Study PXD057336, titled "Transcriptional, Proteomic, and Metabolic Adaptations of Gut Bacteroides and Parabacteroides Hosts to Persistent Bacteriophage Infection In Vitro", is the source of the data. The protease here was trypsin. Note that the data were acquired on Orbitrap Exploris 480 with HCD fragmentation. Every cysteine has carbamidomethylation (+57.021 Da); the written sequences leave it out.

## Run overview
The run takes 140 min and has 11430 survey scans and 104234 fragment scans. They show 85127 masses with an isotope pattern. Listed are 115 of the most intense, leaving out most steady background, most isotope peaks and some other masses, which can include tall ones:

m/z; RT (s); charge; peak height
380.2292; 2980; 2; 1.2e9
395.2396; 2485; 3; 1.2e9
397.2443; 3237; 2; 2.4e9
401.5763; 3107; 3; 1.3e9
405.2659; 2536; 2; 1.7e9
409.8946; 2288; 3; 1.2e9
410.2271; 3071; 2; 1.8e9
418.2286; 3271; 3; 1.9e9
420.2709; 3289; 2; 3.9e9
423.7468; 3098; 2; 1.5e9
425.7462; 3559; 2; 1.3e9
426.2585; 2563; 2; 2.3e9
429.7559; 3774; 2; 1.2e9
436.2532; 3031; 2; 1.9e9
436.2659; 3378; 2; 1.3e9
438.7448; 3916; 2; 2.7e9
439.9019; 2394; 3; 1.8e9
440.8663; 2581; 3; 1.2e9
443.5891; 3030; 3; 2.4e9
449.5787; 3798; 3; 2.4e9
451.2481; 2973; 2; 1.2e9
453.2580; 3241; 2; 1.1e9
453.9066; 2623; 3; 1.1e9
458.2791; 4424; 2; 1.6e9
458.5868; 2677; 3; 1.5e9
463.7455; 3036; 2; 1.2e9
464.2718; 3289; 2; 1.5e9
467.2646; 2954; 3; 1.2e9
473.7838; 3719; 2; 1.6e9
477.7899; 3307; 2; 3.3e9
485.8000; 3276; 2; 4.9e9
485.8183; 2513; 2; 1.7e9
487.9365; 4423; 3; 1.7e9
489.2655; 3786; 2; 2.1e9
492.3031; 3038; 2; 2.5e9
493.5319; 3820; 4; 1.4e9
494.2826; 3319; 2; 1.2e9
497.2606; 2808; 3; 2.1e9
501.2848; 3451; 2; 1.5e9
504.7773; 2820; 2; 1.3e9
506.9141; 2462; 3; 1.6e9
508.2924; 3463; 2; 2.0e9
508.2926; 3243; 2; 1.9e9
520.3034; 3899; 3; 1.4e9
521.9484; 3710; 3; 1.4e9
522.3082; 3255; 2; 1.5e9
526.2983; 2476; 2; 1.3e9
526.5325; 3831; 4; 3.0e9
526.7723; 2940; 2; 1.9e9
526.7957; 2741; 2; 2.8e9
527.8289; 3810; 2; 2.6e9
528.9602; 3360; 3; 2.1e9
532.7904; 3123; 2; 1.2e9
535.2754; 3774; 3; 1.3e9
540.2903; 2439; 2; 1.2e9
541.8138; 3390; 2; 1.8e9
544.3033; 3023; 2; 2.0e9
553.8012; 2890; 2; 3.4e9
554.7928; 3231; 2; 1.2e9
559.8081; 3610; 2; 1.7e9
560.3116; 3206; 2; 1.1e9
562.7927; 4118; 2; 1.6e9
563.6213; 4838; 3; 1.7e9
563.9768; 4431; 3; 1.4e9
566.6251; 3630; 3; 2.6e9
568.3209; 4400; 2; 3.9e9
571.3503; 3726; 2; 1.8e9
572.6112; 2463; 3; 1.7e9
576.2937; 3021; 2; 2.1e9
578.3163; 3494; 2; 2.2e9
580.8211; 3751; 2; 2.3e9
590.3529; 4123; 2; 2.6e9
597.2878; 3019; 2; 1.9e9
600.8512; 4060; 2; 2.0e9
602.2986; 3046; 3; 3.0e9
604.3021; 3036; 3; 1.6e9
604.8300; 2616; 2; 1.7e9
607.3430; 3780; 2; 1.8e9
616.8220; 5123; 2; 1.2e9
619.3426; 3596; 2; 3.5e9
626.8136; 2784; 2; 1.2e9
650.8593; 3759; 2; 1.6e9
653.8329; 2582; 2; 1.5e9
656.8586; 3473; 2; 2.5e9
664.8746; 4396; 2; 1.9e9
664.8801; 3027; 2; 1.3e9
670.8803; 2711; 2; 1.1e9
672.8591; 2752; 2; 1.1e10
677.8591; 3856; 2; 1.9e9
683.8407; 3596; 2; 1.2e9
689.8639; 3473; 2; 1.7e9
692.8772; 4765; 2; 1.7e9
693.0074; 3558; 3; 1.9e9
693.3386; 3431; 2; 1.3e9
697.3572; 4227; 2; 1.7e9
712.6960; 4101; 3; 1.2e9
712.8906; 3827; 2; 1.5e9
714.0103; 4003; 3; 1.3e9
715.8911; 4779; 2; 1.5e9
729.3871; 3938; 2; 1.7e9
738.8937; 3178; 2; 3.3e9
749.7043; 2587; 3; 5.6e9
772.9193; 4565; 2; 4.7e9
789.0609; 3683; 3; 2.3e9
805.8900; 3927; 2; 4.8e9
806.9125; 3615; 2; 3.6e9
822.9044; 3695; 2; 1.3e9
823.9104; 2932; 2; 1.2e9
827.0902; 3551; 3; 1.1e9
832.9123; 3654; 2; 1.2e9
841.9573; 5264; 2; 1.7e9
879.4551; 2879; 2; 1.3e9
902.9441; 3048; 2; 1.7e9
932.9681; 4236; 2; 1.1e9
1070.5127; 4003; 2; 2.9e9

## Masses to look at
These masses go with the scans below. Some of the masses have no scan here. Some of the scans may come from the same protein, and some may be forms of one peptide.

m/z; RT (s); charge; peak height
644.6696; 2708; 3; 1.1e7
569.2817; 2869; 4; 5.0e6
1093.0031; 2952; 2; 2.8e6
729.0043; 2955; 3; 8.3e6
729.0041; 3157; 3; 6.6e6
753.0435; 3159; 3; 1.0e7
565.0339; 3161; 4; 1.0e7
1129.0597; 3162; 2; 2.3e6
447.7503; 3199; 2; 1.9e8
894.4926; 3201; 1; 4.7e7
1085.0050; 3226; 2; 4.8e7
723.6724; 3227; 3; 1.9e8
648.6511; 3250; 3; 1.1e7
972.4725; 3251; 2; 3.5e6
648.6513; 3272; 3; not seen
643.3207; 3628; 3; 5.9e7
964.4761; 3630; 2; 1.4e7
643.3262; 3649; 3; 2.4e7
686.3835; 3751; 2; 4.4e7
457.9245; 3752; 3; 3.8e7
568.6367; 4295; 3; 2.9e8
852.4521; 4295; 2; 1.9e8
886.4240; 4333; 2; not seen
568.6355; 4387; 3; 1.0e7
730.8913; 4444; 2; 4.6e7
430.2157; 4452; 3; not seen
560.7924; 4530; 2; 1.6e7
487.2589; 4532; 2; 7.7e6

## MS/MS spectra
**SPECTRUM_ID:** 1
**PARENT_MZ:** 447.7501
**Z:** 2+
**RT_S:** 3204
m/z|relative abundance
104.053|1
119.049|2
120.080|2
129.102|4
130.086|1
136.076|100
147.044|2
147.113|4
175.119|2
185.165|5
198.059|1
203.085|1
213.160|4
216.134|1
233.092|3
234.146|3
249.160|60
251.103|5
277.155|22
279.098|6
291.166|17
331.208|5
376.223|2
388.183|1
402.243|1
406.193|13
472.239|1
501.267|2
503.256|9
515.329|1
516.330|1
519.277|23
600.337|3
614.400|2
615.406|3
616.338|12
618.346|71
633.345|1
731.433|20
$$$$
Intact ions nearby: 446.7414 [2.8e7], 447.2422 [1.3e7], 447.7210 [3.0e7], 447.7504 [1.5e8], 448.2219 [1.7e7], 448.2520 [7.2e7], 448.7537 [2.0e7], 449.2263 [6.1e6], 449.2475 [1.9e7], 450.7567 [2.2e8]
Suggested sequence: YLVLDGSK
Match confidence: 99%
Could also be: none found
From: Uncharacterized protein (DWZ95_11715, A0A3E4KTU7, Bacteroides intestinalis)
Matched peaks: {"y1-H2O": 129.102, "y1-NH3": 130.086, "Imm-Y": 136.076, "y1": 147.113, "int(LV-CO)": 185.165, "int(LV)": 213.160, "y2-H2O": 216.134, "y2": 234.146, "a2": 249.160, "b2": 277.155, "y3": 291.166, "b3": 376.223, "y4-H2O": 388.183, "y4": 406.193, "y5-H2O": 501.267, "y5": 519.277, "y6-H2O": 600.337, "y6": 618.346, "y7": 731.433}

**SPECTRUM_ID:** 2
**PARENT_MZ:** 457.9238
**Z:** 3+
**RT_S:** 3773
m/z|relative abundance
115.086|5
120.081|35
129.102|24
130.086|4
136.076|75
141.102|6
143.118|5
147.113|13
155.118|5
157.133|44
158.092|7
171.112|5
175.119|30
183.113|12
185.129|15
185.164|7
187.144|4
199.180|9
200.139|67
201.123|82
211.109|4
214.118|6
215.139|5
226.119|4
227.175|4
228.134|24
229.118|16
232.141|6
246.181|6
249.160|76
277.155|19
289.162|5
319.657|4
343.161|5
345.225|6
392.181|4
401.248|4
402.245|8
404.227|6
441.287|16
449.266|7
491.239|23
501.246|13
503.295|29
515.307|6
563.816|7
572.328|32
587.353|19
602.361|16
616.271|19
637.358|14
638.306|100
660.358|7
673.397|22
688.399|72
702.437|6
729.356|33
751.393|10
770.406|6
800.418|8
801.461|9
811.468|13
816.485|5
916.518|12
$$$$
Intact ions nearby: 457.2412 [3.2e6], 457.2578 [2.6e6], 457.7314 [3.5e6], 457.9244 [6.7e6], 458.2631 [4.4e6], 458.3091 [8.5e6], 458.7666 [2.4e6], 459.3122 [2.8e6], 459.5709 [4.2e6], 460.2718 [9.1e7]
Suggested sequence: DINLDKAVTLNR
Match confidence: 99%
Could also be: none found
From: Uncharacterized protein (DWZ95_11715, A0A3E4KTU7, Bacteroides intestinalis)
Matched peaks: {"y1-NH3": 158.092, "y1": 175.119, "a2": 201.123, "b2-H2O": 211.109, "b2": 229.118, "y2": 289.162, "b3": 343.161, "y7^2": 401.248, "y3": 402.245, "y4": 503.295, "y9^2": 515.307, "y10-NH3^2": 563.816, "y10^2": 572.328, "y5": 602.361, "y6": 673.397, "b7": 770.406, "y8": 916.518}

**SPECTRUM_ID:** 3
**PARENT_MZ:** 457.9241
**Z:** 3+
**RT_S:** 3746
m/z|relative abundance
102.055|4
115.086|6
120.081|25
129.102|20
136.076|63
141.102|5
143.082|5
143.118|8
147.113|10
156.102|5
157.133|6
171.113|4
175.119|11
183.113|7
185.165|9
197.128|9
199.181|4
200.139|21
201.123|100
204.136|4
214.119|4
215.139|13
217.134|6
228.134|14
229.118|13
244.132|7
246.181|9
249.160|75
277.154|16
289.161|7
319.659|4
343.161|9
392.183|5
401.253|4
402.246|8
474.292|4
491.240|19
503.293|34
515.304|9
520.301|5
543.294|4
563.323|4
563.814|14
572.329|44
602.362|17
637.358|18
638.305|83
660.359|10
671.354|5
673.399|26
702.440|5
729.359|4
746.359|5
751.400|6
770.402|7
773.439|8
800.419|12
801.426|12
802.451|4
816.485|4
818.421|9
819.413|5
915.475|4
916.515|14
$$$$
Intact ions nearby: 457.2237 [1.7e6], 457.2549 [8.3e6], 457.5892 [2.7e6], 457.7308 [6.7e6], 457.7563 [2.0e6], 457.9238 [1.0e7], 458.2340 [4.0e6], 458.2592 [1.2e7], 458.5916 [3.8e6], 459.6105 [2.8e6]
Same precursor as scan 2 and at about the same time. The peaks in common include that scan's y3, y4, y5, y6, y7^2, y8, y9^2 and y10^2.
Suggested sequence: DINLDKAVTLNR
Match confidence: 99%
Could also be: none found
From: Uncharacterized protein (DWZ95_11715, A0A3E4KTU7, Bacteroides intestinalis)
Matched peaks: {"y1": 175.119, "a2": 201.123, "b2": 229.118, "y2": 289.161, "b3": 343.161, "y7^2": 401.253, "y3": 402.246, "y4": 503.293, "y9^2": 515.304, "y10-H2O^2": 563.323, "y10-NH3^2": 563.814, "y10^2": 572.329, "y5": 602.362, "y6": 673.399, "b7": 770.402, "y8": 916.515}

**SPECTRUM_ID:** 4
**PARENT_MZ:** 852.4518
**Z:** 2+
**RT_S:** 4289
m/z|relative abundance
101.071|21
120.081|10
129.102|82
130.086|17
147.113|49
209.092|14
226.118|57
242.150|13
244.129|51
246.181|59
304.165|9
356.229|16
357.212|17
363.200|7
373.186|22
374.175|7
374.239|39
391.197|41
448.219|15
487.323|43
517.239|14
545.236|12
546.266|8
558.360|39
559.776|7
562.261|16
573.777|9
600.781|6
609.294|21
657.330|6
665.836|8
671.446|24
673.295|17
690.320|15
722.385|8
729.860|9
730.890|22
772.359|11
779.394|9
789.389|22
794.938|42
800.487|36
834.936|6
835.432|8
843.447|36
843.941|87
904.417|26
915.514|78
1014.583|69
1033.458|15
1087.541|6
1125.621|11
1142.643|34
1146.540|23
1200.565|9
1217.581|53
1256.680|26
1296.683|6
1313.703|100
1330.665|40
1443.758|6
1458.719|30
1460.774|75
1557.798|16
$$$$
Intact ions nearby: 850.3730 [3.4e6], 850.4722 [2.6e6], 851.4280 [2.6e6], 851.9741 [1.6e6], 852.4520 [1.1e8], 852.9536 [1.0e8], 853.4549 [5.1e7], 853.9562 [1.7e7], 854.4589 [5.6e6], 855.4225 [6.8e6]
Suggested sequence: DKFGNQVDELALQVK
Match confidence: 99%
Could also be: none found
From: Uncharacterized protein (DWZ95_11715, A0A3E4KTU7, Bacteroides intestinalis)
Matched peaks: {"Imm-Q": 101.071, "Imm-F": 120.081, "y1-H2O": 129.102, "y1-NH3": 130.086, "y1": 147.113, "b2-H2O": 226.118, "int(LQ)": 242.150, "b2": 244.129, "y2": 246.181, "y3-H2O": 356.229, "y3-NH3": 357.212, "a3": 363.200, "b3-H2O": 373.186, "b3-NH3": 374.175, "y3": 374.239, "b3": 391.197, "b4": 448.219, "y4": 487.323, "b5-NH3": 545.236, "y5": 558.360, "b5": 562.261, "b10^2": 573.777, "b11-NH3^2": 600.781, "b11^2": 609.294, "b12^2": 665.836, "y6": 671.446, "b6-NH3": 673.295, "b6": 690.320, "b13^2": 729.860, "y13^2": 730.890, "b7-NH3": 772.359, "b14^2": 779.394, "b7": 789.389, "y14^2": 794.938, "y7": 800.487, "precursor-H2O^2": 843.447, "precursor-NH3^2": 843.941, "b8": 904.417, "y8": 915.514, "y9": 1014.583, "b9": 1033.458, "y10-NH3": 1125.621, "y10": 1142.643, "b10": 1146.540, "b11": 1217.581, "y11": 1256.680, "y12-NH3": 1296.683, "y12": 1313.703, "b12": 1330.665, "y13-NH3": 1443.758, "b13": 1458.719, "y13": 1460.774, "b14": 1557.798}

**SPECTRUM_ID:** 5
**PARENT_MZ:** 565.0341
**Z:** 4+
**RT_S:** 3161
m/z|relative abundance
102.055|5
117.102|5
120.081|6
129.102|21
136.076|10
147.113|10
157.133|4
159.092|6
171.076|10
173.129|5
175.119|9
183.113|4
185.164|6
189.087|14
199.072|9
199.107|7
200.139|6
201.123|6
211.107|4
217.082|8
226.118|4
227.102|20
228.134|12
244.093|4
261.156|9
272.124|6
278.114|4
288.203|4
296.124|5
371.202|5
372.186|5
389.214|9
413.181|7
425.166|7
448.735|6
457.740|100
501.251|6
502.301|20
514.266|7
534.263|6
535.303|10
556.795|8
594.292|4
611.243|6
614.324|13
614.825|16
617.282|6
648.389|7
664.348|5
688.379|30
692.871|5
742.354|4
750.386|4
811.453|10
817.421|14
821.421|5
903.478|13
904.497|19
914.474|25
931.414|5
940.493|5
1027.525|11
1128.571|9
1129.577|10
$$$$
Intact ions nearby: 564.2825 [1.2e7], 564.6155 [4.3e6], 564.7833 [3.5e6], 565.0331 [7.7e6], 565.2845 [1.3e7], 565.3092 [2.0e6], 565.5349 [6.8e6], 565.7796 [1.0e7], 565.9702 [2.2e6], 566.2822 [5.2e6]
Suggested sequence: NSKESAAADGVVTSEYITMKR
Match confidence: 99%
Could also be: none found
From: Uncharacterized protein (DWZ95_11715, A0A3E4KTU7, Bacteroides intestinalis)
Matched peaks: {"Imm-E": 102.055, "Imm-Y": 136.076, "y1": 175.119, "y8^2": 514.266, "y4": 535.303, "y10^2": 614.324, "y10^2 iso1": 614.825, "y5": 648.389, "y6": 811.453, "b10": 931.414, "y7": 940.493, "y8": 1027.525, "y9": 1128.571, "y9 iso1": 1129.577}
Probable co-eluting peptide: ESPEWLQNK, charge 2, m/z 565.78; its peaks: y1 147.113, b2 217.082, y2 261.156, y3 389.214, y4 502.301, y5 688.379, y6 817.421, y7 914.474

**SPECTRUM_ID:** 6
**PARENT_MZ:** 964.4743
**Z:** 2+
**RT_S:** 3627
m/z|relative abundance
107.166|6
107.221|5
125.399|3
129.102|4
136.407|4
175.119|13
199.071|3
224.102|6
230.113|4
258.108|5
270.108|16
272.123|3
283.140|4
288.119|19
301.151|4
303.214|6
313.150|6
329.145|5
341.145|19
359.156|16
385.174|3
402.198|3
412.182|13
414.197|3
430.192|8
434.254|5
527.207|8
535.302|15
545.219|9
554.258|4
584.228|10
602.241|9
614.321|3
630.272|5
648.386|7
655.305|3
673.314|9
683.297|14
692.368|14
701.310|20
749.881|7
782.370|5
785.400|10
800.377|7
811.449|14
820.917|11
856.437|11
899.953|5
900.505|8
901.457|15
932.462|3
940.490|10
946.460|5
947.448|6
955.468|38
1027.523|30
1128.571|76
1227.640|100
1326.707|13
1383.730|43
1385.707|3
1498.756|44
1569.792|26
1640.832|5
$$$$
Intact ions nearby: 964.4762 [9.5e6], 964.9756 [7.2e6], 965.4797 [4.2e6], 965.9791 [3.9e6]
Compared with scan 5, this peptide measures about 329.17 Da lighter. The peaks in common include scan 5's y1, y4, y5, y6, y7, y8, y9 and y10^2. Shifted by that mass: scan 5's b10 to 602.241 (b7 here).
Suggested sequence: ESAAADGVVTSEYITMKR
Match confidence: 99%
Could also be: none found
From: Uncharacterized protein (DWZ95_11715, A0A3E4KTU7, Bacteroides intestinalis)
Matched peaks: {"y1": 175.119, "b2-H2O": 199.071, "int(SAA)": 230.113, "int(AAD)": 258.108, "b3-H2O": 270.108, "int(DGV)": 272.123, "b3": 288.119, "int(SAAA)": 301.151, "y2": 303.214, "int(AAAD)": 329.145, "b4-H2O": 341.145, "b4": 359.156, "a5": 402.198, "b5-H2O": 412.182, "b5": 430.192, "y3": 434.254, "b6-H2O": 527.207, "y4": 535.302, "b6": 545.219, "b7-H2O": 584.228, "b7": 602.241, "y10^2": 614.321, "y5": 648.386, "a8": 673.314, "b8-H2O": 683.297, "y12^2": 692.368, "b8": 701.310, "y13^2": 749.881, "b9-H2O": 782.370, "y14^2": 785.400, "b9": 800.377, "y6": 811.449, "y15^2": 820.917, "y16^2": 856.437, "y17^2": 899.953, "y7": 940.490, "precursor-H2O^2": 955.468, "y8": 1027.523, "y9": 1128.571, "y10": 1227.640, "y11": 1326.707, "y12": 1383.730, "y13": 1498.756, "y14": 1569.792, "y15": 1640.832}

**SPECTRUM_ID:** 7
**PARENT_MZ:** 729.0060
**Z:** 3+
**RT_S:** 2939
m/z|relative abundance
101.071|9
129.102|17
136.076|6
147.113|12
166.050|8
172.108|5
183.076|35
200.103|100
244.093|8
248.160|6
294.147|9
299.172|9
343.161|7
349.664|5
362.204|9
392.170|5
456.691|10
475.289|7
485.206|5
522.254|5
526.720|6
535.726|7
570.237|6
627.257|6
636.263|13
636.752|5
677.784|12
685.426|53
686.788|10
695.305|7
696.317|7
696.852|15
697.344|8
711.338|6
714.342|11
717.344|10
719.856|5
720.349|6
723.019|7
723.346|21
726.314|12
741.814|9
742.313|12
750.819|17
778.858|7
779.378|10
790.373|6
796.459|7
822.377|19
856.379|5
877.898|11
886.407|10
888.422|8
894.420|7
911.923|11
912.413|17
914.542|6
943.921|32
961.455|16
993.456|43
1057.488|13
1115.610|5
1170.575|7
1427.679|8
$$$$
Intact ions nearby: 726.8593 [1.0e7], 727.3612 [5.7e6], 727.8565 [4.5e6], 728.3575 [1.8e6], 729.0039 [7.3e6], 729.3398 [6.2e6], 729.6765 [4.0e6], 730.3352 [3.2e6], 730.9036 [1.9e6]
Suggested sequence: AQVDQSEGAEIYDKEEVM(ox)K
Match confidence: 99%
Could also be: none found
From: Uncharacterized protein (DWZ95_11715, A0A3E4KTU7, Bacteroides intestinalis)
Matched peaks: {"Imm-Q": 101.071, "y1-H2O": 129.102, "Imm-Y": 136.076, "y1": 147.113, "a2": 172.108, "b2-NH3": 183.076, "b2": 200.103, "int(DQ)": 244.093, "y2": 294.147, "b3": 299.172, "int(QVD)": 343.161, "y4": 522.254, "y12^2": 714.342, "y13^2": 778.858, "y14-CH4SO^2": 790.373, "y14^2": 822.377, "y15-NH3^2": 877.898, "y7": 894.420, "y16-CH4SO^2": 911.923, "y16^2": 943.921, "y17-CH4SO^2": 961.455, "y17^2": 993.456, "y8": 1057.488, "y9": 1170.575, "y12": 1427.679}
Probable co-eluting peptide: MDRWHGEGTSNTQPLLNTK, charge 3, m/z 729.02; its peaks: y2 248.160, y3 362.204, y4 475.289, y6 685.426, b5 726.314, y10 1115.610

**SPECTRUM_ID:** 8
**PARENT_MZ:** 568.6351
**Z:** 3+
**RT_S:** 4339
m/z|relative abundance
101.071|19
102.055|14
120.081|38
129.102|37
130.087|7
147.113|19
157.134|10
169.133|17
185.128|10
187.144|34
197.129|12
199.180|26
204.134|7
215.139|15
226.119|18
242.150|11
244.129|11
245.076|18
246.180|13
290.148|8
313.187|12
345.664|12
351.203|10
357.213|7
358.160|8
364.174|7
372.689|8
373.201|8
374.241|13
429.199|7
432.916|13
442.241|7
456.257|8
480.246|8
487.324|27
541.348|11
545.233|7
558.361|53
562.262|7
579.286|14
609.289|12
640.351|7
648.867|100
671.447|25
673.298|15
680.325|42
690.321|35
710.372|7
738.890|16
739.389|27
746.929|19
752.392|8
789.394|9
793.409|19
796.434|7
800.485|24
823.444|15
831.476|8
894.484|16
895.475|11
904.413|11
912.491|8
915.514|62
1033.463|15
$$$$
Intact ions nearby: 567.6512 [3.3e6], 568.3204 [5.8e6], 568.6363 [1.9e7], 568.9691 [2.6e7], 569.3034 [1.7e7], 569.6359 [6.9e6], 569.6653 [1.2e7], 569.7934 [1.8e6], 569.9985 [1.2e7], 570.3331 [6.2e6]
Same neutral mass as scan 4, at another charge. Recurring here: that scan's y1, y2, y3, y4, y5, y6, y7 and y8.
Suggested sequence: DKFGNQVDELALQVK
Match confidence: 99%
Could also be: none found
From: Uncharacterized protein (DWZ95_11715, A0A3E4KTU7, Bacteroides intestinalis)
Matched peaks: {"Imm-Q": 101.071, "Imm-E": 102.055, "Imm-F": 120.081, "y1-H2O": 129.102, "y1-NH3": 130.087, "y1": 147.113, "b2-H2O": 226.119, "b2": 244.129, "y2": 246.180, "int(ALQ)": 313.187, "b6^2": 345.664, "y3-NH3": 357.213, "int(DEL)": 358.160, "y3": 374.241, "int(DELA)": 429.199, "y4": 487.324, "b5-NH3": 545.233, "y5": 558.361, "b5": 562.262, "b11^2": 609.289, "y6": 671.447, "b6-NH3": 673.298, "b6": 690.321, "b7": 789.394, "y7": 800.485, "b8": 904.413, "y8": 915.514, "b9": 1033.463}

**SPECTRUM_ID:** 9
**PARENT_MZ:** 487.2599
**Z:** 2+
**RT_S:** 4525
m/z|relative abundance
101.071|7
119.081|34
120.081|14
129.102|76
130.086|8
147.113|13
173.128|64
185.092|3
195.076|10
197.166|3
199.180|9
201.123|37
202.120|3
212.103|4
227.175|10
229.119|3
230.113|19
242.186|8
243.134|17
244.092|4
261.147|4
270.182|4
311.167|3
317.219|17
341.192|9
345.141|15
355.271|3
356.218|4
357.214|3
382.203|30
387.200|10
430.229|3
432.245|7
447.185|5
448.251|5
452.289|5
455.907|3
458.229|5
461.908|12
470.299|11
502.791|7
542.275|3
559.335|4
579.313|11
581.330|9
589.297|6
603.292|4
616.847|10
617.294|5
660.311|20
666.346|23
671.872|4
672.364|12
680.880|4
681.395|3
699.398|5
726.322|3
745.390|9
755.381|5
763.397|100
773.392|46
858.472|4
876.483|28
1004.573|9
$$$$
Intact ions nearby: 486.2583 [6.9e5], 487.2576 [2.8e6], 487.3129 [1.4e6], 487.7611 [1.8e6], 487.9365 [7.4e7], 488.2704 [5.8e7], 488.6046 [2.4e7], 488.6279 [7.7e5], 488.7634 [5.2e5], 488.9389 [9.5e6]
Suggested sequence: TVLGFDHGK
Match confidence: 99%
Could also be: none found
From: Uncharacterized protein (DWZ95_11715, A0A3E4KTU7, Bacteroides intestinalis)
Matched peaks: {"Imm-F": 120.081, "y1-H2O": 129.102, "y1-NH3": 130.086, "y1": 147.113, "a2": 173.128, "b2": 201.123, "int(VLG)": 270.182, "y3": 341.192, "y7^2": 387.200, "y5": 603.292, "y6": 660.311, "y7-H2O": 755.381, "y7": 773.392}

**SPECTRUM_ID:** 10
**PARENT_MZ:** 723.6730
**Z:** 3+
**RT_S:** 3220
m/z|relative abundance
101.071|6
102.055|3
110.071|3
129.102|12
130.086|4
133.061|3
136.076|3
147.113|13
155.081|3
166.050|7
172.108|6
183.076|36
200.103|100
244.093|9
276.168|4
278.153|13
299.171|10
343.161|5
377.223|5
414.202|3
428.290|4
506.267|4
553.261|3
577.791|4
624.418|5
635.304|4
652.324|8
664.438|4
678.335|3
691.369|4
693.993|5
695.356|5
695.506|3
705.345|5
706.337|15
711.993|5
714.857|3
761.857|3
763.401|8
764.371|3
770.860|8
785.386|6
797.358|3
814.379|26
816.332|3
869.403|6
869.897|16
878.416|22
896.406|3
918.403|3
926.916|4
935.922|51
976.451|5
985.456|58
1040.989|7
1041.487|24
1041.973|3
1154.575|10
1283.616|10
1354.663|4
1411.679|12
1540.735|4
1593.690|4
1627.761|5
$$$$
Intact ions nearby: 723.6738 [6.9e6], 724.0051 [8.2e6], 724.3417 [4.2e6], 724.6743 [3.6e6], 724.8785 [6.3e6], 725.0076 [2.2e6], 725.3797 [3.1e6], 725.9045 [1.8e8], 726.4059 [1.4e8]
Compared with scan 7, this peptide measures about 16.00 Da lighter. Shared peaks include scan 7's b2, b3 and y1. Shifted by that mass: that scan's y2 to 278.153, y4 to 506.267, y7 to 878.416, y8 to 1041.487, y9 to 1154.575.
Suggested sequence: AQVDQSEGAEIYDKEEVMK
Match confidence: 99%
Could also be: none found
From: Uncharacterized protein (DWZ95_11715, A0A3E4KTU7, Bacteroides intestinalis)
Matched peaks: {"Imm-Q": 101.071, "Imm-E": 102.055, "y1-H2O": 129.102, "y1-NH3": 130.086, "Imm-Y": 136.076, "y1": 147.113, "a2": 172.108, "b2-NH3": 183.076, "b2": 200.103, "int(DQ)": 244.093, "y2": 278.153, "b3": 299.171, "int(QVD)": 343.161, "y3": 377.223, "b4": 414.202, "y4": 506.267, "y9^2": 577.791, "y5": 635.304, "y12^2": 706.337, "y13-H2O^2": 761.857, "y6": 763.401, "y13^2": 770.860, "y14^2": 814.379, "y15-H2O^2": 869.403, "y15-NH3^2": 869.897, "y7": 878.416, "y16-H2O^2": 926.916, "y16^2": 935.922, "y17-H2O^2": 976.451, "y17^2": 985.456, "y8": 1041.487, "y9": 1154.575, "y10": 1283.616, "y11": 1354.663, "y12": 1411.679, "y13": 1540.735, "y14": 1627.761}

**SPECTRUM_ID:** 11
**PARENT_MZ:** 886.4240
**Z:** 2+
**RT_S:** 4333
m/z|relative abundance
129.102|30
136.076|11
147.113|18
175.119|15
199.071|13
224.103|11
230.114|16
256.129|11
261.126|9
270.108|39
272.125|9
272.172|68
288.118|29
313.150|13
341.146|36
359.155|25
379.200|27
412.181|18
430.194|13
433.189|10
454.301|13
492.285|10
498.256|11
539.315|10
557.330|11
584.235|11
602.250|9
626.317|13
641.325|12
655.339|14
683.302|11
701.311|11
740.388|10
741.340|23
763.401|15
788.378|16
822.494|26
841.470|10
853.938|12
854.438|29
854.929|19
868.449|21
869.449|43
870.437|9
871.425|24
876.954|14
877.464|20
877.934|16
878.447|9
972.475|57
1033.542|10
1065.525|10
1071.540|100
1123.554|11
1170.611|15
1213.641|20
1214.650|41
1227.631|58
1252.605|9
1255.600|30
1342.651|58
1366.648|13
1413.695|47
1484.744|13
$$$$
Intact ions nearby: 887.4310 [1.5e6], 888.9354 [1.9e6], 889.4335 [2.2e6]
Compared with scan 6, the neutral mass is about 156.10 Da lighter. Shared peaks include that scan's b3, b4, b5 and b8. Shifted by that mass: that scan's y2 to 147.113 (y1 here), y4 to 379.200 (y3 here), y5 to 492.285 (y4 here), y8 to 871.425 (y7 here), y9 to 972.475 (y8 here).
Suggested sequence: ESAAADGVVTSEYITMK
Match confidence: 99%
Could also be: none found
From: Uncharacterized protein (DWZ95_11715, A0A3E4KTU7, Bacteroides intestinalis)
Matched peaks: {"y1-H2O": 129.102, "Imm-Y": 136.076, "y1": 147.113, "b2-H2O": 199.071, "int(SAA)": 230.114, "y2-NH3": 261.126, "b3-H2O": 270.108, "int(DGV)": 272.125, "b3": 288.118, "b4-H2O": 341.146, "b4": 359.155, "y3": 379.200, "b5-H2O": 412.181, "b5": 430.194, "y4": 492.285, "b7-H2O": 584.235, "b8-H2O": 683.302, "b8": 701.311, "y7": 871.425, "y8": 972.475, "y9": 1071.540, "y10": 1170.611, "y11": 1227.631, "y12": 1342.651, "y13": 1413.695, "y14": 1484.744}

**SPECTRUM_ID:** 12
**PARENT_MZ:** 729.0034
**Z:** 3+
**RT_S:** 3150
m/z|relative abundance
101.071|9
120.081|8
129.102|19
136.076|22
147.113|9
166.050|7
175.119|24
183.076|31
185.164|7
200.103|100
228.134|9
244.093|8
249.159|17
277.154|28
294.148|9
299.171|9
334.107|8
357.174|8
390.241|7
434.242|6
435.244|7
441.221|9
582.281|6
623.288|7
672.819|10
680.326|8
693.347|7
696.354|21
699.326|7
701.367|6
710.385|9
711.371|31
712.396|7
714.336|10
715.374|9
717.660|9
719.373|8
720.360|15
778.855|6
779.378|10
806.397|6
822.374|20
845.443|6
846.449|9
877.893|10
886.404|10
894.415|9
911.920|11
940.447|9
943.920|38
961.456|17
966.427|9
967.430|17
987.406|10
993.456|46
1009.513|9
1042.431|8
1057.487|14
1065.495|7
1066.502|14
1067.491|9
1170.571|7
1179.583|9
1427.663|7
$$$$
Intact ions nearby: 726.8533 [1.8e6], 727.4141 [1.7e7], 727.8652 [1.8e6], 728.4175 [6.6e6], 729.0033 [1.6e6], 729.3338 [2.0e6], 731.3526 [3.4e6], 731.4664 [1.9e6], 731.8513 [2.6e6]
Same precursor as scan 7, but 4 min later. The peaks in common include that scan's y8, y9, y12, y12^2, y13^2, y14^2, y16^2 and y17^2.
Suggested sequence: AQVDQSEGAEIYDKEEVM(ox)K
Match confidence: 99%
Could also be: none found
From: Uncharacterized protein (DWZ95_11715, A0A3E4KTU7, Bacteroides intestinalis)
Matched peaks: {"Imm-Q": 101.071, "y1-H2O": 129.102, "Imm-Y": 136.076, "y1": 147.113, "b2-NH3": 183.076, "b2": 200.103, "int(QV)": 228.134, "int(DQ)": 244.093, "int(IY-CO)": 249.159, "int(IY)": 277.154, "y2": 294.148, "b3": 299.171, "y12^2": 714.336, "y13^2": 778.855, "y14^2": 822.374, "y15-NH3^2": 877.893, "y7": 894.415, "y16-CH4SO^2": 911.920, "y16^2": 943.920, "y17-CH4SO^2": 961.456, "y17^2": 993.456, "y8": 1057.487, "y9": 1170.571, "y12": 1427.663}

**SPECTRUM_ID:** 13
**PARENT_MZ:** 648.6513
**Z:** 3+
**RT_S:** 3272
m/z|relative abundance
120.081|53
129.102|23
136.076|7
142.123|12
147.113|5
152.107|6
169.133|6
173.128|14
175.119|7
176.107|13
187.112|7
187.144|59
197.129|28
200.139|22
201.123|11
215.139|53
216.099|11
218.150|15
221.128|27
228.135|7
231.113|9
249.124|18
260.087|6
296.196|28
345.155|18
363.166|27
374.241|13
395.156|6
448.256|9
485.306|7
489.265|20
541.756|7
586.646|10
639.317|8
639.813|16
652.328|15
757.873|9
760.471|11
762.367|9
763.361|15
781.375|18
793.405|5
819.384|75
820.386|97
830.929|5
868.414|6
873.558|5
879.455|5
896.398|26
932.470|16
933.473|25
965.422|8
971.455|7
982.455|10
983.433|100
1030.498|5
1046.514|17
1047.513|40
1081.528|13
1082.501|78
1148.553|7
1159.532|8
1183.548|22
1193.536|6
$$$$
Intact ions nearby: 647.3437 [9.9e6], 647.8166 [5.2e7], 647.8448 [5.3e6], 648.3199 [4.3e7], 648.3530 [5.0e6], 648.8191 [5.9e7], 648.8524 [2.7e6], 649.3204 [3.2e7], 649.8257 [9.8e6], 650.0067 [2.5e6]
Against scan 6, the neutral mass is about 16.00 Da heavier. Recurring here: that scan's y1. Shifted by that mass, divided by the ion's charge: that scan's y13^2 to 757.873, y14^2 to 793.405.
Suggested sequence: ESAAADGVVTSEYITM(ox)KR
Match confidence: 60%
Could also be: another sequence or form, 40%
From: Uncharacterized protein (DWZ95_11715, A0A3E4KTU7, Bacteroides intestinalis), if the peptide is right
Matched peaks: {"Imm-Y": 136.076, "y1": 175.119, "y13^2": 757.873, "y14^2": 793.405}
Probable co-eluting peptide: FTNIGDEETIR, charge 2, m/z 647.82; its peaks: b2 249.124, b3 363.166, y6 762.367, y7 819.384, y8 932.470, y9 1046.514

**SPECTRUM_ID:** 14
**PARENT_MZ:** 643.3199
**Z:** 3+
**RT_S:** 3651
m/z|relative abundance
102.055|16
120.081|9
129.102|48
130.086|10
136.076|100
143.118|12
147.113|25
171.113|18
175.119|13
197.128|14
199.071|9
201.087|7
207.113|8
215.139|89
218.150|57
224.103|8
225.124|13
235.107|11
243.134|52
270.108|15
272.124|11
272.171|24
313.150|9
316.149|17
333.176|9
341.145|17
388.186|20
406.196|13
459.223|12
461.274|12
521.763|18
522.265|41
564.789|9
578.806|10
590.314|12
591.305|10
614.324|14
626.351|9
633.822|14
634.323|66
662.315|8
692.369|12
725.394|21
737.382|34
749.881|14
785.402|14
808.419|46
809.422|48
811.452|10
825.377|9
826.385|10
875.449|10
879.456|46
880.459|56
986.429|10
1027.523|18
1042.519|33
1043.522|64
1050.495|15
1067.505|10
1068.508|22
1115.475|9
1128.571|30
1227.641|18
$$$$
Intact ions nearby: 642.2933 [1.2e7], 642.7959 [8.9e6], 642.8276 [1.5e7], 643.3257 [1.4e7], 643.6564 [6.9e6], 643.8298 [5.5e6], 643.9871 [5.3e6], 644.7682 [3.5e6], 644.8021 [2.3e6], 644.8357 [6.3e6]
The same neutral mass as scan 6, in a different charge state and at about the same time. Shared peaks include scan 6's y6, y8, y9, y10, y10^2, y12^2, y13^2 and y14^2.
Suggested sequence: ESAAADGVVTSEYITMKR
Match confidence: 90%
Could also be: none found
From: Uncharacterized protein (DWZ95_11715, A0A3E4KTU7, Bacteroides intestinalis)
Matched peaks: {"a1": 102.055, "Imm-Y": 136.076, "y1": 175.119, "b2-H2O": 199.071, "b3-H2O": 270.108, "int(DGV)": 272.124, "b4-H2O": 341.145, "int(EYI-H2O)": 388.186, "int(EYI)": 406.196, "y9^2": 564.789, "y10^2": 614.324, "y12^2": 692.369, "y13^2": 749.881, "y14^2": 785.402, "y6": 811.452, "y8": 1027.523, "y9": 1128.571, "y10": 1227.641}

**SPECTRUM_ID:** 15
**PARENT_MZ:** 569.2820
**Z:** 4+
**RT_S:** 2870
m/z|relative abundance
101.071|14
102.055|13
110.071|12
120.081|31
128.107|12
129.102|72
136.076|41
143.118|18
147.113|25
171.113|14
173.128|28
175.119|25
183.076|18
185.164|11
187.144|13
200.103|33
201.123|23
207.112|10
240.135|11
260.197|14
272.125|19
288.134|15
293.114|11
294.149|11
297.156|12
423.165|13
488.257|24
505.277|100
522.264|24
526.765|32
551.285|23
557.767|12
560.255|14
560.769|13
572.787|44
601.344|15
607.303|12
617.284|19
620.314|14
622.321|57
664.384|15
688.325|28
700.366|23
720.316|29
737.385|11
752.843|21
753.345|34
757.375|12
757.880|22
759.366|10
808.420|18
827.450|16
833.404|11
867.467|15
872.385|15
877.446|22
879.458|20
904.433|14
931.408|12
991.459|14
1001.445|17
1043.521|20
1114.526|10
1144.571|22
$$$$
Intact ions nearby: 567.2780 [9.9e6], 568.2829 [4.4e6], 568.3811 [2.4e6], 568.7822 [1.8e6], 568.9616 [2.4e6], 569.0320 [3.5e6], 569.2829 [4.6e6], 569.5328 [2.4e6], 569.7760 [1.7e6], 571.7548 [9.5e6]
Suggested sequence: NSKESAAADGVVTSEYITM(ox)KR at M+1
Match confidence: 99%
Could also be: none found
From: Uncharacterized protein (DWZ95_11715, A0A3E4KTU7, Bacteroides intestinalis)
Matched peaks: {"Imm-E": 102.055, "Imm-Y": 136.076, "y1": 175.119, "int(DGV)": 272.125, "y8^2": 522.264, "y9^2": 572.787, "b6": 617.284, "y10^2": 622.321, "y5": 664.384, "b7": 688.325, "y12^2": 700.366, "y13^2": 757.880, "b8": 759.366, "y6": 827.450, "b10": 931.408, "y8": 1043.521, "y9": 1144.571}

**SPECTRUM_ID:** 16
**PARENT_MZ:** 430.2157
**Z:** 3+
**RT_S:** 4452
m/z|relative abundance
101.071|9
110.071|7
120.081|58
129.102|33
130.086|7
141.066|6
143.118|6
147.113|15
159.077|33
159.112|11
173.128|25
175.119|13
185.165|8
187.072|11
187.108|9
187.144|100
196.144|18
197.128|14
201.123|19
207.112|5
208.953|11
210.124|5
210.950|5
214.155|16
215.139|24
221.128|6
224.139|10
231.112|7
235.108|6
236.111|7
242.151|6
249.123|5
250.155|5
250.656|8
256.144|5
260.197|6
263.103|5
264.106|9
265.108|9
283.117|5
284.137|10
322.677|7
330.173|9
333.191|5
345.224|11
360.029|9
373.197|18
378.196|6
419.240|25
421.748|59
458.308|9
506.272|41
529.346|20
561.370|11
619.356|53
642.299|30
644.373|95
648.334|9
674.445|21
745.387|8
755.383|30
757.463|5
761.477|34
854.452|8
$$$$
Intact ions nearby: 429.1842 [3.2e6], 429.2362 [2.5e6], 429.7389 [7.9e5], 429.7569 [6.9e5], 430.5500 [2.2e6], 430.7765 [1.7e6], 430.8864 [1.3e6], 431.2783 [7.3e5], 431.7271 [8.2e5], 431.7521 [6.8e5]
Suggested sequence: DAFTVLGFD(-h2o)HGK
Match confidence: 35%
Could also be: another sequence or form, 65%
From: Uncharacterized protein (DWZ95_11715, A0A3E4KTU7, Bacteroides intestinalis), if the peptide is right
Matched peaks: {"Imm-H": 110.071, "Imm-F": 120.081, "y1-H2O": 129.102, "y1-NH3": 130.086, "y1": 147.113, "a2": 159.077, "b2": 187.072, "y2-NH3": 187.108, "y5-H2O^2": 284.137, "y7^2": 378.196, "y6": 642.299, "y7": 755.383, "y8": 854.452}

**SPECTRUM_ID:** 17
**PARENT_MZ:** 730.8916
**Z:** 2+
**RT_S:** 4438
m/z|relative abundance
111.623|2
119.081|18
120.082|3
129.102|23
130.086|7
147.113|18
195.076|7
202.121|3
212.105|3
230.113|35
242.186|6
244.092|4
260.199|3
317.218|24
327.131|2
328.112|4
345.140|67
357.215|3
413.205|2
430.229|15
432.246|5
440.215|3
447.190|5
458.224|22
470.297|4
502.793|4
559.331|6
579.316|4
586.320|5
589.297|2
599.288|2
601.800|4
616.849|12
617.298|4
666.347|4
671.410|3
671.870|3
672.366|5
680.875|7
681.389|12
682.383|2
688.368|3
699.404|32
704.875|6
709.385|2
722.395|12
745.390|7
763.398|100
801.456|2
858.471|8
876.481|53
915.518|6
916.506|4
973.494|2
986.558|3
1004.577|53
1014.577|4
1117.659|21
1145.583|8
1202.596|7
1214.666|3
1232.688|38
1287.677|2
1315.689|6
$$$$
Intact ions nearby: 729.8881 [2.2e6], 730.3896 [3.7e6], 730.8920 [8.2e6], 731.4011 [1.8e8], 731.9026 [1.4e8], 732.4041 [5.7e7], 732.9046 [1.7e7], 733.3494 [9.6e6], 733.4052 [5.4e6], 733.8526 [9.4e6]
Against scan 4, this peptide measures about 243.12 Da lighter. The peaks in common include that scan's y1, y8 and y9. Moved by the same mass: that scan's b6 to 447.190 (b4 here).
Suggested sequence: FGNQVDELALQVK
Match confidence: 90%
Could also be: none found
From: Uncharacterized protein (DWZ95_11715, A0A3E4KTU7, Bacteroides intestinalis)
Matched peaks: {"Imm-F": 120.082, "y1-H2O": 129.102, "y1-NH3": 130.086, "y1": 147.113, "y3-NH3": 357.215, "b4": 447.190, "y4-NH3": 470.297, "y8": 915.518, "y9": 1014.577}
Probable co-eluting peptide: TQDIKLPSFDGLK, charge 2, m/z 731.40; its peaks: b2 230.113, y2 260.199, y3 317.218, b3 345.140, y4 432.246, b4 458.224, y5 579.316, b5 586.320, y6 666.347, b6 699.404, y7 763.398, y8 876.481, y9 1004.577, y10 1117.659, b10 1145.583, y11 1232.688, b12 1315.689

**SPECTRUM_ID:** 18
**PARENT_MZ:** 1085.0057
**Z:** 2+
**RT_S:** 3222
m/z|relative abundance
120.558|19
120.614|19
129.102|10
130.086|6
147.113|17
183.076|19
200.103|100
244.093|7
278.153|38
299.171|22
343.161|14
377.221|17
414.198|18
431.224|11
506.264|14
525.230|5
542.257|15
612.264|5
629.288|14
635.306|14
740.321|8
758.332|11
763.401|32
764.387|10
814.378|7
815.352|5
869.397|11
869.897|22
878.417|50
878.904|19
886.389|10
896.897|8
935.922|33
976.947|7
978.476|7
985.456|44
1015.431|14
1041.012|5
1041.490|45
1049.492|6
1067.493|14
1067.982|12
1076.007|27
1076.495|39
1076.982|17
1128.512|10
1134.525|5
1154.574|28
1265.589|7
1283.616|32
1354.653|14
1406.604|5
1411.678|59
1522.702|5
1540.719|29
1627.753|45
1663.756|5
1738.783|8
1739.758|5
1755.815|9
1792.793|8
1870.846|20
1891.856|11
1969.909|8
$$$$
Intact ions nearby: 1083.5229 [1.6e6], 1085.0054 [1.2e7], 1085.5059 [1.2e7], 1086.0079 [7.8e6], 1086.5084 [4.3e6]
The same neutral mass as scan 10, in a different charge state and at about the same time. The peaks in common include that scan's y10, y11, y12, y13, y14, y14^2, y16^2 and y17^2.
Suggested sequence: AQVDQSEGAEIYDKEEVMK
Match confidence: 99%
Could also be: none found
From: Uncharacterized protein (DWZ95_11715, A0A3E4KTU7, Bacteroides intestinalis)
Matched peaks: {"y1-H2O": 129.102, "y1-NH3": 130.086, "y1": 147.113, "b2-NH3": 183.076, "b2": 200.103, "int(DQ)": 244.093, "y2": 278.153, "b3": 299.171, "int(QVD)": 343.161, "y3": 377.221, "b4": 414.198, "y4": 506.264, "b5-NH3": 525.230, "b5": 542.257, "b6-NH3": 612.264, "b6": 629.288, "y5": 635.306, "b7-H2O": 740.321, "b7": 758.332, "y6": 763.401, "y14^2": 814.378, "b8": 815.352, "y15-H2O^2": 869.397, "y15-NH3^2": 869.897, "b9": 886.389, "b16^2": 896.897, "y16^2": 935.922, "y17-NH3^2": 976.947, "y17^2": 985.456, "b10": 1015.431, "y8": 1041.490, "y18^2": 1049.492, "precursor-H2O^2": 1076.007, "precursor-NH3^2": 1076.495, "b11": 1128.512, "y9": 1154.574, "y10": 1283.616, "y11": 1354.653, "b13": 1406.604, "y12": 1411.678, "y13-H2O": 1522.702, "y13": 1540.719, "y14": 1627.753, "b15": 1663.756, "y15-NH3": 1738.783, "y15": 1755.815, "b16": 1792.793, "y16": 1870.846, "b17": 1891.856, "y17": 1969.909}

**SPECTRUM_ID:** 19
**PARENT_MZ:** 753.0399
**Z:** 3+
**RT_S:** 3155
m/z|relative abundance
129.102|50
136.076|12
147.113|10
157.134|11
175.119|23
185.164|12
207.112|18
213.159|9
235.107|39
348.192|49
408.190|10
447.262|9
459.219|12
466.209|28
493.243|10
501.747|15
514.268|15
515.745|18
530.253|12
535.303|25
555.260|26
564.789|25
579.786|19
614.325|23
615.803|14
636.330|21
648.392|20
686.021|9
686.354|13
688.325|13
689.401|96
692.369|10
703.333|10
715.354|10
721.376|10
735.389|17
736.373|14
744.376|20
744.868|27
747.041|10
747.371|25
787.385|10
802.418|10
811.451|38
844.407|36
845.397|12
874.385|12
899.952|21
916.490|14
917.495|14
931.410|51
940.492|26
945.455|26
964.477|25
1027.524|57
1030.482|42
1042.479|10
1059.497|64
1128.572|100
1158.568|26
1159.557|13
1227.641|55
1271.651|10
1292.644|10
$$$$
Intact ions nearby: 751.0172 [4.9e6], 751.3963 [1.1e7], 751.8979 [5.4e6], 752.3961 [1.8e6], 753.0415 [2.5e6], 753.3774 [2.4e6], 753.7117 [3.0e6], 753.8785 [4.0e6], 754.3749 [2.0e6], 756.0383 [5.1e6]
Same neutral mass as scan 5, at another charge and at about the same time. Shared peaks include scan 5's y4, y5, y6, y7, y8, y8^2, y9 and y10^2.
Suggested sequence: NSKESAAADGVVTSEYITMKR
Match confidence: 99%
Could also be: none found
From: Uncharacterized protein (DWZ95_11715, A0A3E4KTU7, Bacteroides intestinalis)
Matched peaks: {"Imm-Y": 136.076, "y1": 175.119, "b4": 459.219, "b10^2": 466.209, "y8^2": 514.268, "b11^2": 515.745, "y4": 535.303, "y9^2": 564.789, "y10^2": 614.325, "b13^2": 615.803, "y5": 648.392, "y19^3": 686.021, "y19^3 iso1": 686.354, "b7": 688.325, "y12^2": 692.369, "precursor-H2O^3": 747.041, "precursor-NH3^3": 747.371, "y6": 811.451, "b9": 874.385, "y17^2": 899.952, "b10": 931.410, "y7": 940.492, "y18^2": 964.477, "y8": 1027.524, "b11": 1030.482, "y9": 1128.572, "y10": 1227.641}

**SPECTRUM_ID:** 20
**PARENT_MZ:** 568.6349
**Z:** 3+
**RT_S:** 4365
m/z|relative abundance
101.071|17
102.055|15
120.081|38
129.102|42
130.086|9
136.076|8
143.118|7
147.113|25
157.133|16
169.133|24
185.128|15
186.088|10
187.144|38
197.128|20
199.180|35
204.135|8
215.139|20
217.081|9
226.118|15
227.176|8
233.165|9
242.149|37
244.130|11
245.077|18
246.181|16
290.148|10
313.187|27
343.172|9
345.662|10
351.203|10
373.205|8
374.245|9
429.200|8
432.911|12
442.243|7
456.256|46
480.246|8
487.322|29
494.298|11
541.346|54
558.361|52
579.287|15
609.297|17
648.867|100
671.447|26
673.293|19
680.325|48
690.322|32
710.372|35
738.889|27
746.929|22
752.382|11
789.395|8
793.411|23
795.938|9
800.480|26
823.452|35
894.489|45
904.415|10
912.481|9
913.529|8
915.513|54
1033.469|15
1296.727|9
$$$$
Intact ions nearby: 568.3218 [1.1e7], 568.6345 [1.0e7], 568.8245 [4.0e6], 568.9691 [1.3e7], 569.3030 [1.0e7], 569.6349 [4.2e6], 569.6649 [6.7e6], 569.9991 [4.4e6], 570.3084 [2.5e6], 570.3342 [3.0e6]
The same precursor as scan 8 and at about the same time. Recurring here: that scan's y1, y2, y3, y4, y5, y6, y7 and y8.
Suggested sequence: DKFGNQVDELALQVK
Match confidence: 99%
Could also be: none found
From: Uncharacterized protein (DWZ95_11715, A0A3E4KTU7, Bacteroides intestinalis)
Matched peaks: {"Imm-Q": 101.071, "Imm-E": 102.055, "Imm-F": 120.081, "y1-H2O": 129.102, "y1-NH3": 130.086, "y1": 147.113, "b2-H2O": 226.118, "b2": 244.130, "y2": 246.181, "b6^2": 345.662, "y3": 374.245, "int(DELA)": 429.200, "y4": 487.322, "y5": 558.361, "b11^2": 609.297, "y6": 671.447, "b6-NH3": 673.293, "b6": 690.322, "b7": 789.395, "y7": 800.480, "b8": 904.415, "y8": 915.513, "b9": 1033.469}
Probable co-eluting peptide: AGIALTDTFVK, charge 2, m/z 568.32; its peaks: b3 242.149, b4 313.187, y4 494.298, y6 710.372, y7 823.452, y8 894.489

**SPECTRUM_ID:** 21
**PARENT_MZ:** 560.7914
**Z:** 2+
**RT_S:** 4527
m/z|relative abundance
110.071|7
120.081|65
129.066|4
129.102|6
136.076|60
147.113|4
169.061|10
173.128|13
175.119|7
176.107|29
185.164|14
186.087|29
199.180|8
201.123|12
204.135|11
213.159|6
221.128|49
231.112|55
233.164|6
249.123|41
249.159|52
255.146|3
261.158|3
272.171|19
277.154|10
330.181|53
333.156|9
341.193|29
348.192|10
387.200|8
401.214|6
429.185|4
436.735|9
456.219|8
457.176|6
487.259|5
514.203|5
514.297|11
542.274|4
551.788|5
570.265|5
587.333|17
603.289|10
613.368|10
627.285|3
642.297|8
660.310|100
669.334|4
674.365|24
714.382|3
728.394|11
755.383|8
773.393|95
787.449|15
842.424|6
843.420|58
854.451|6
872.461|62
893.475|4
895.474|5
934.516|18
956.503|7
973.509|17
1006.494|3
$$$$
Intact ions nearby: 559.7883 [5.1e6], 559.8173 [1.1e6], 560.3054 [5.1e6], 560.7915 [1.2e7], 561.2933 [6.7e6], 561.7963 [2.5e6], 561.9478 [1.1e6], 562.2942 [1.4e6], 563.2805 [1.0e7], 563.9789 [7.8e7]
Against scan 9, this peptide measures about 147.06 Da heavier. The peaks in common include that scan's y1, y3, y5, y6, y7 and y7^2. Moved by the same mass: that scan's b2 to 348.192 (b3 here).
Suggested sequence: FTVLGFDHGK
Match confidence: 99%
Could also be: none found
From: Uncharacterized protein (DWZ95_11715, A0A3E4KTU7, Bacteroides intestinalis)
Matched peaks: {"Imm-H": 110.071, "Imm-F": 120.081, "y1-H2O": 129.102, "y1": 147.113, "int(TV-CO)": 173.128, "int(VL-CO)": 185.164, "int(TV)": 201.123, "y2": 204.135, "int(VL)": 213.159, "a2": 221.128, "b2-H2O": 231.112, "b2": 249.123, "b3-H2O": 330.181, "y3": 341.193, "b3": 348.192, "y7^2": 387.200, "y8^2": 436.735, "y4": 456.219, "y9^2": 487.259, "precursor-H2O^2": 551.788, "y5": 603.289, "y6-H2O": 642.297, "y6": 660.310, "y7-H2O": 755.383, "y7": 773.393, "y8-H2O": 854.451, "y8": 872.461, "y9": 973.509}

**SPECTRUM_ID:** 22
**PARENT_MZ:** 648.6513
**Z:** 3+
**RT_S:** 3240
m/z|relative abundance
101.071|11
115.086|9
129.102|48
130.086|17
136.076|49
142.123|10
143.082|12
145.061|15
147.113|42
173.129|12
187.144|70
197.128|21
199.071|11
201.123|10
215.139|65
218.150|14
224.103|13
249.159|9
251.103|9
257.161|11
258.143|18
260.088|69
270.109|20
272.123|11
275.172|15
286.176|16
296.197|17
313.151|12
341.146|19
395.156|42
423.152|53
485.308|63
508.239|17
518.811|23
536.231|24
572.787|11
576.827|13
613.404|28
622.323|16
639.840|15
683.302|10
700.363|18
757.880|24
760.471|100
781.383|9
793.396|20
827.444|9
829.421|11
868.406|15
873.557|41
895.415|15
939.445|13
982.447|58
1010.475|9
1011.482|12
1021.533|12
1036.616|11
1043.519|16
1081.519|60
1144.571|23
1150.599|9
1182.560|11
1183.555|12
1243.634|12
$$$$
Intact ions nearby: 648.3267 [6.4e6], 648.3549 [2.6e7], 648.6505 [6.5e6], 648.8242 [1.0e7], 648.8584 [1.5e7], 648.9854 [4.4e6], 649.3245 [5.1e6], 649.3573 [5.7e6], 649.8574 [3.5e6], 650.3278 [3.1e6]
Relative to scan 14, the neutral mass is about 15.99 Da heavier. Moved by the same mass, divided by the ion's charge: that scan's y6 to 827.444, y8 to 1043.519, y9 to 1144.571, y9^2 to 572.787, y10 to 1243.634.
Suggested sequence: ESAAADGVVTSEYITM(ox)KR
Match confidence: 90%
Could also be: none found
From: Uncharacterized protein (DWZ95_11715, A0A3E4KTU7, Bacteroides intestinalis)
Matched peaks: {"Imm-Y": 136.076, "b2-H2O": 199.071, "b3-H2O": 270.109, "b4-H2O": 341.146, "y9^2": 572.787, "y10^2": 622.323, "b8-H2O": 683.302, "y12^2": 700.363, "y13^2": 757.880, "y14^2": 793.396, "y6": 827.444, "y8": 1043.519, "y9": 1144.571, "y10": 1243.634}
Probable co-eluting peptide: SGDYIFKPIQK, charge 2, m/z 648.35; its peaks: b2 145.061, y1 147.113, b3 260.088, y2 275.172, b4 423.152, y4 485.308, b5 536.231, y5 613.404, y6 760.471, y7 873.557, b9 1021.533, y8 1036.616

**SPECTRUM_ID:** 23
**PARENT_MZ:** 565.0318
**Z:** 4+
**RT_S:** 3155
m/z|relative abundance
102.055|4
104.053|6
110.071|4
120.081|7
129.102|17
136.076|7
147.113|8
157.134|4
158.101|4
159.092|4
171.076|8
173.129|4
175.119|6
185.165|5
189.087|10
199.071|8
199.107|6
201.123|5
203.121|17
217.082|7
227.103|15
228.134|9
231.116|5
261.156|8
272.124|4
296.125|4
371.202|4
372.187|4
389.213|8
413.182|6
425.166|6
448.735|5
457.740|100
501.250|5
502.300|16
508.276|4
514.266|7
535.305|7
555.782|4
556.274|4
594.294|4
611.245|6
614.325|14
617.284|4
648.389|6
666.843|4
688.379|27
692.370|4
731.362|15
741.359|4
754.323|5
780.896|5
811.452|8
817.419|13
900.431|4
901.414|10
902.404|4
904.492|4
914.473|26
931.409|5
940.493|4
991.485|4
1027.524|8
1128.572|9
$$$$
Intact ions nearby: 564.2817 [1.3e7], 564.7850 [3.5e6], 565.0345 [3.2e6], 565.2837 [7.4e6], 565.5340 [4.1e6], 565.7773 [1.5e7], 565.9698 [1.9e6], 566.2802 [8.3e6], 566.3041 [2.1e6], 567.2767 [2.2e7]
The same neutral mass as scan 19, at another charge and at about the same time. Shared peaks include that scan's y5, y6, y7, y8, y8^2, y9, y10^2 and y12^2.
Suggested sequence: NSKESAAADGVVTSEYITMKR
Match confidence: 99%
Could also be: none found
From: Uncharacterized protein (DWZ95_11715, A0A3E4KTU7, Bacteroides intestinalis)
Matched peaks: {"Imm-E": 102.055, "Imm-M": 104.053, "Imm-Y": 136.076, "y1": 175.119, "y8^2": 514.266, "y4": 535.305, "y9-H2O^2": 555.782, "b12-H2O^2": 556.274, "y10^2": 614.325, "b6": 617.284, "y5": 648.389, "y12^2": 692.370, "b8-H2O": 741.359, "y6": 811.452, "b10": 931.409, "y7": 940.493, "y8": 1027.524, "y9": 1128.572}
Probable co-eluting peptide: ESPEWLQNK, charge 2, m/z 565.78; its peaks: y1 147.113, b2 217.082, y2 261.156, y3 389.213, y4 502.300, y5 688.379, y6 817.419, y7 914.473

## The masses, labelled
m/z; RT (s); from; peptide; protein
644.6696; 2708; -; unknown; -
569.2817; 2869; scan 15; NSKESAAADGVVTSEYITM(ox)KR at M+1; Uncharacterized protein (A0A3E4KTU7)
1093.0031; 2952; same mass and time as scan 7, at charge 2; AQVDQSEGAEIYDKEEVM(ox)K; Uncharacterized protein (A0A3E4KTU7)
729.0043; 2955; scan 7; AQVDQSEGAEIYDKEEVM(ox)K; Uncharacterized protein (A0A3E4KTU7)
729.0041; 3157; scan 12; AQVDQSEGAEIYDKEEVM(ox)K; Uncharacterized protein (A0A3E4KTU7)
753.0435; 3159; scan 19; NSKESAAADGVVTSEYITMKR; Uncharacterized protein (A0A3E4KTU7)
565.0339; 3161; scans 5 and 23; NSKESAAADGVVTSEYITMKR; Uncharacterized protein (A0A3E4KTU7)
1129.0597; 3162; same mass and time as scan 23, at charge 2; NSKESAAADGVVTSEYITMKR; Uncharacterized protein (A0A3E4KTU7)
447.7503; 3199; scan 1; YLVLDGSK; Uncharacterized protein (A0A3E4KTU7)
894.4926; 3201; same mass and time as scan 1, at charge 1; YLVLDGSK; Uncharacterized protein (A0A3E4KTU7)
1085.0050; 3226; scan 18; AQVDQSEGAEIYDKEEVMK; Uncharacterized protein (A0A3E4KTU7)
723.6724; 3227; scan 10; AQVDQSEGAEIYDKEEVMK; Uncharacterized protein (A0A3E4KTU7)
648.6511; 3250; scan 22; ESAAADGVVTSEYITM(ox)KR; Uncharacterized protein (A0A3E4KTU7)
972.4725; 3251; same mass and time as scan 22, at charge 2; ESAAADGVVTSEYITM(ox)KR; Uncharacterized protein (A0A3E4KTU7)
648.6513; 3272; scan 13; ESAAADGVVTSEYITM(ox)KR (uncertain); Uncharacterized protein (A0A3E4KTU7), if the peptide is right
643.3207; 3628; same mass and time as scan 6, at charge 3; ESAAADGVVTSEYITMKR; Uncharacterized protein (A0A3E4KTU7)
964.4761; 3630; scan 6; ESAAADGVVTSEYITMKR; Uncharacterized protein (A0A3E4KTU7)
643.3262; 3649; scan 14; ESAAADGVVTSEYITMKR; Uncharacterized protein (A0A3E4KTU7)
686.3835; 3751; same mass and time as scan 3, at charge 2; DINLDKAVTLNR; Uncharacterized protein (A0A3E4KTU7)
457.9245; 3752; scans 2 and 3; DINLDKAVTLNR; Uncharacterized protein (A0A3E4KTU7)
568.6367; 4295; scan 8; DKFGNQVDELALQVK; Uncharacterized protein (A0A3E4KTU7)
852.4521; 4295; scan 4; DKFGNQVDELALQVK; Uncharacterized protein (A0A3E4KTU7)
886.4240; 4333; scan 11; ESAAADGVVTSEYITMK; Uncharacterized protein (A0A3E4KTU7)
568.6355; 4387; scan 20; DKFGNQVDELALQVK; Uncharacterized protein (A0A3E4KTU7)
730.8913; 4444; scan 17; FGNQVDELALQVK; Uncharacterized protein (A0A3E4KTU7)
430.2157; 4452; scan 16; DAFTVLGFD(-h2o)HGK (only a guess); Uncharacterized protein (A0A3E4KTU7), if the peptide is right
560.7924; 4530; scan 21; FTVLGFDHGK; Uncharacterized protein (A0A3E4KTU7)
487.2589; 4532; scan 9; TVLGFDHGK; Uncharacterized protein (A0A3E4KTU7)

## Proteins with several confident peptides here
- Scans 1, 2, 3, 4, 5, 6, 7, 8, 9, 10, 11, 12, 14, 15, 17, 18, 19, 20, 21, 22 and 23: 10 peptides of Uncharacterized protein (DWZ95_11715, A0A3E4KTU7, Bacteroides intestinalis). These scans cover residues 278-287, 342-377, 392-403 and 496-522 of its 1072 residues. Scans 13 and 16 may belong here too.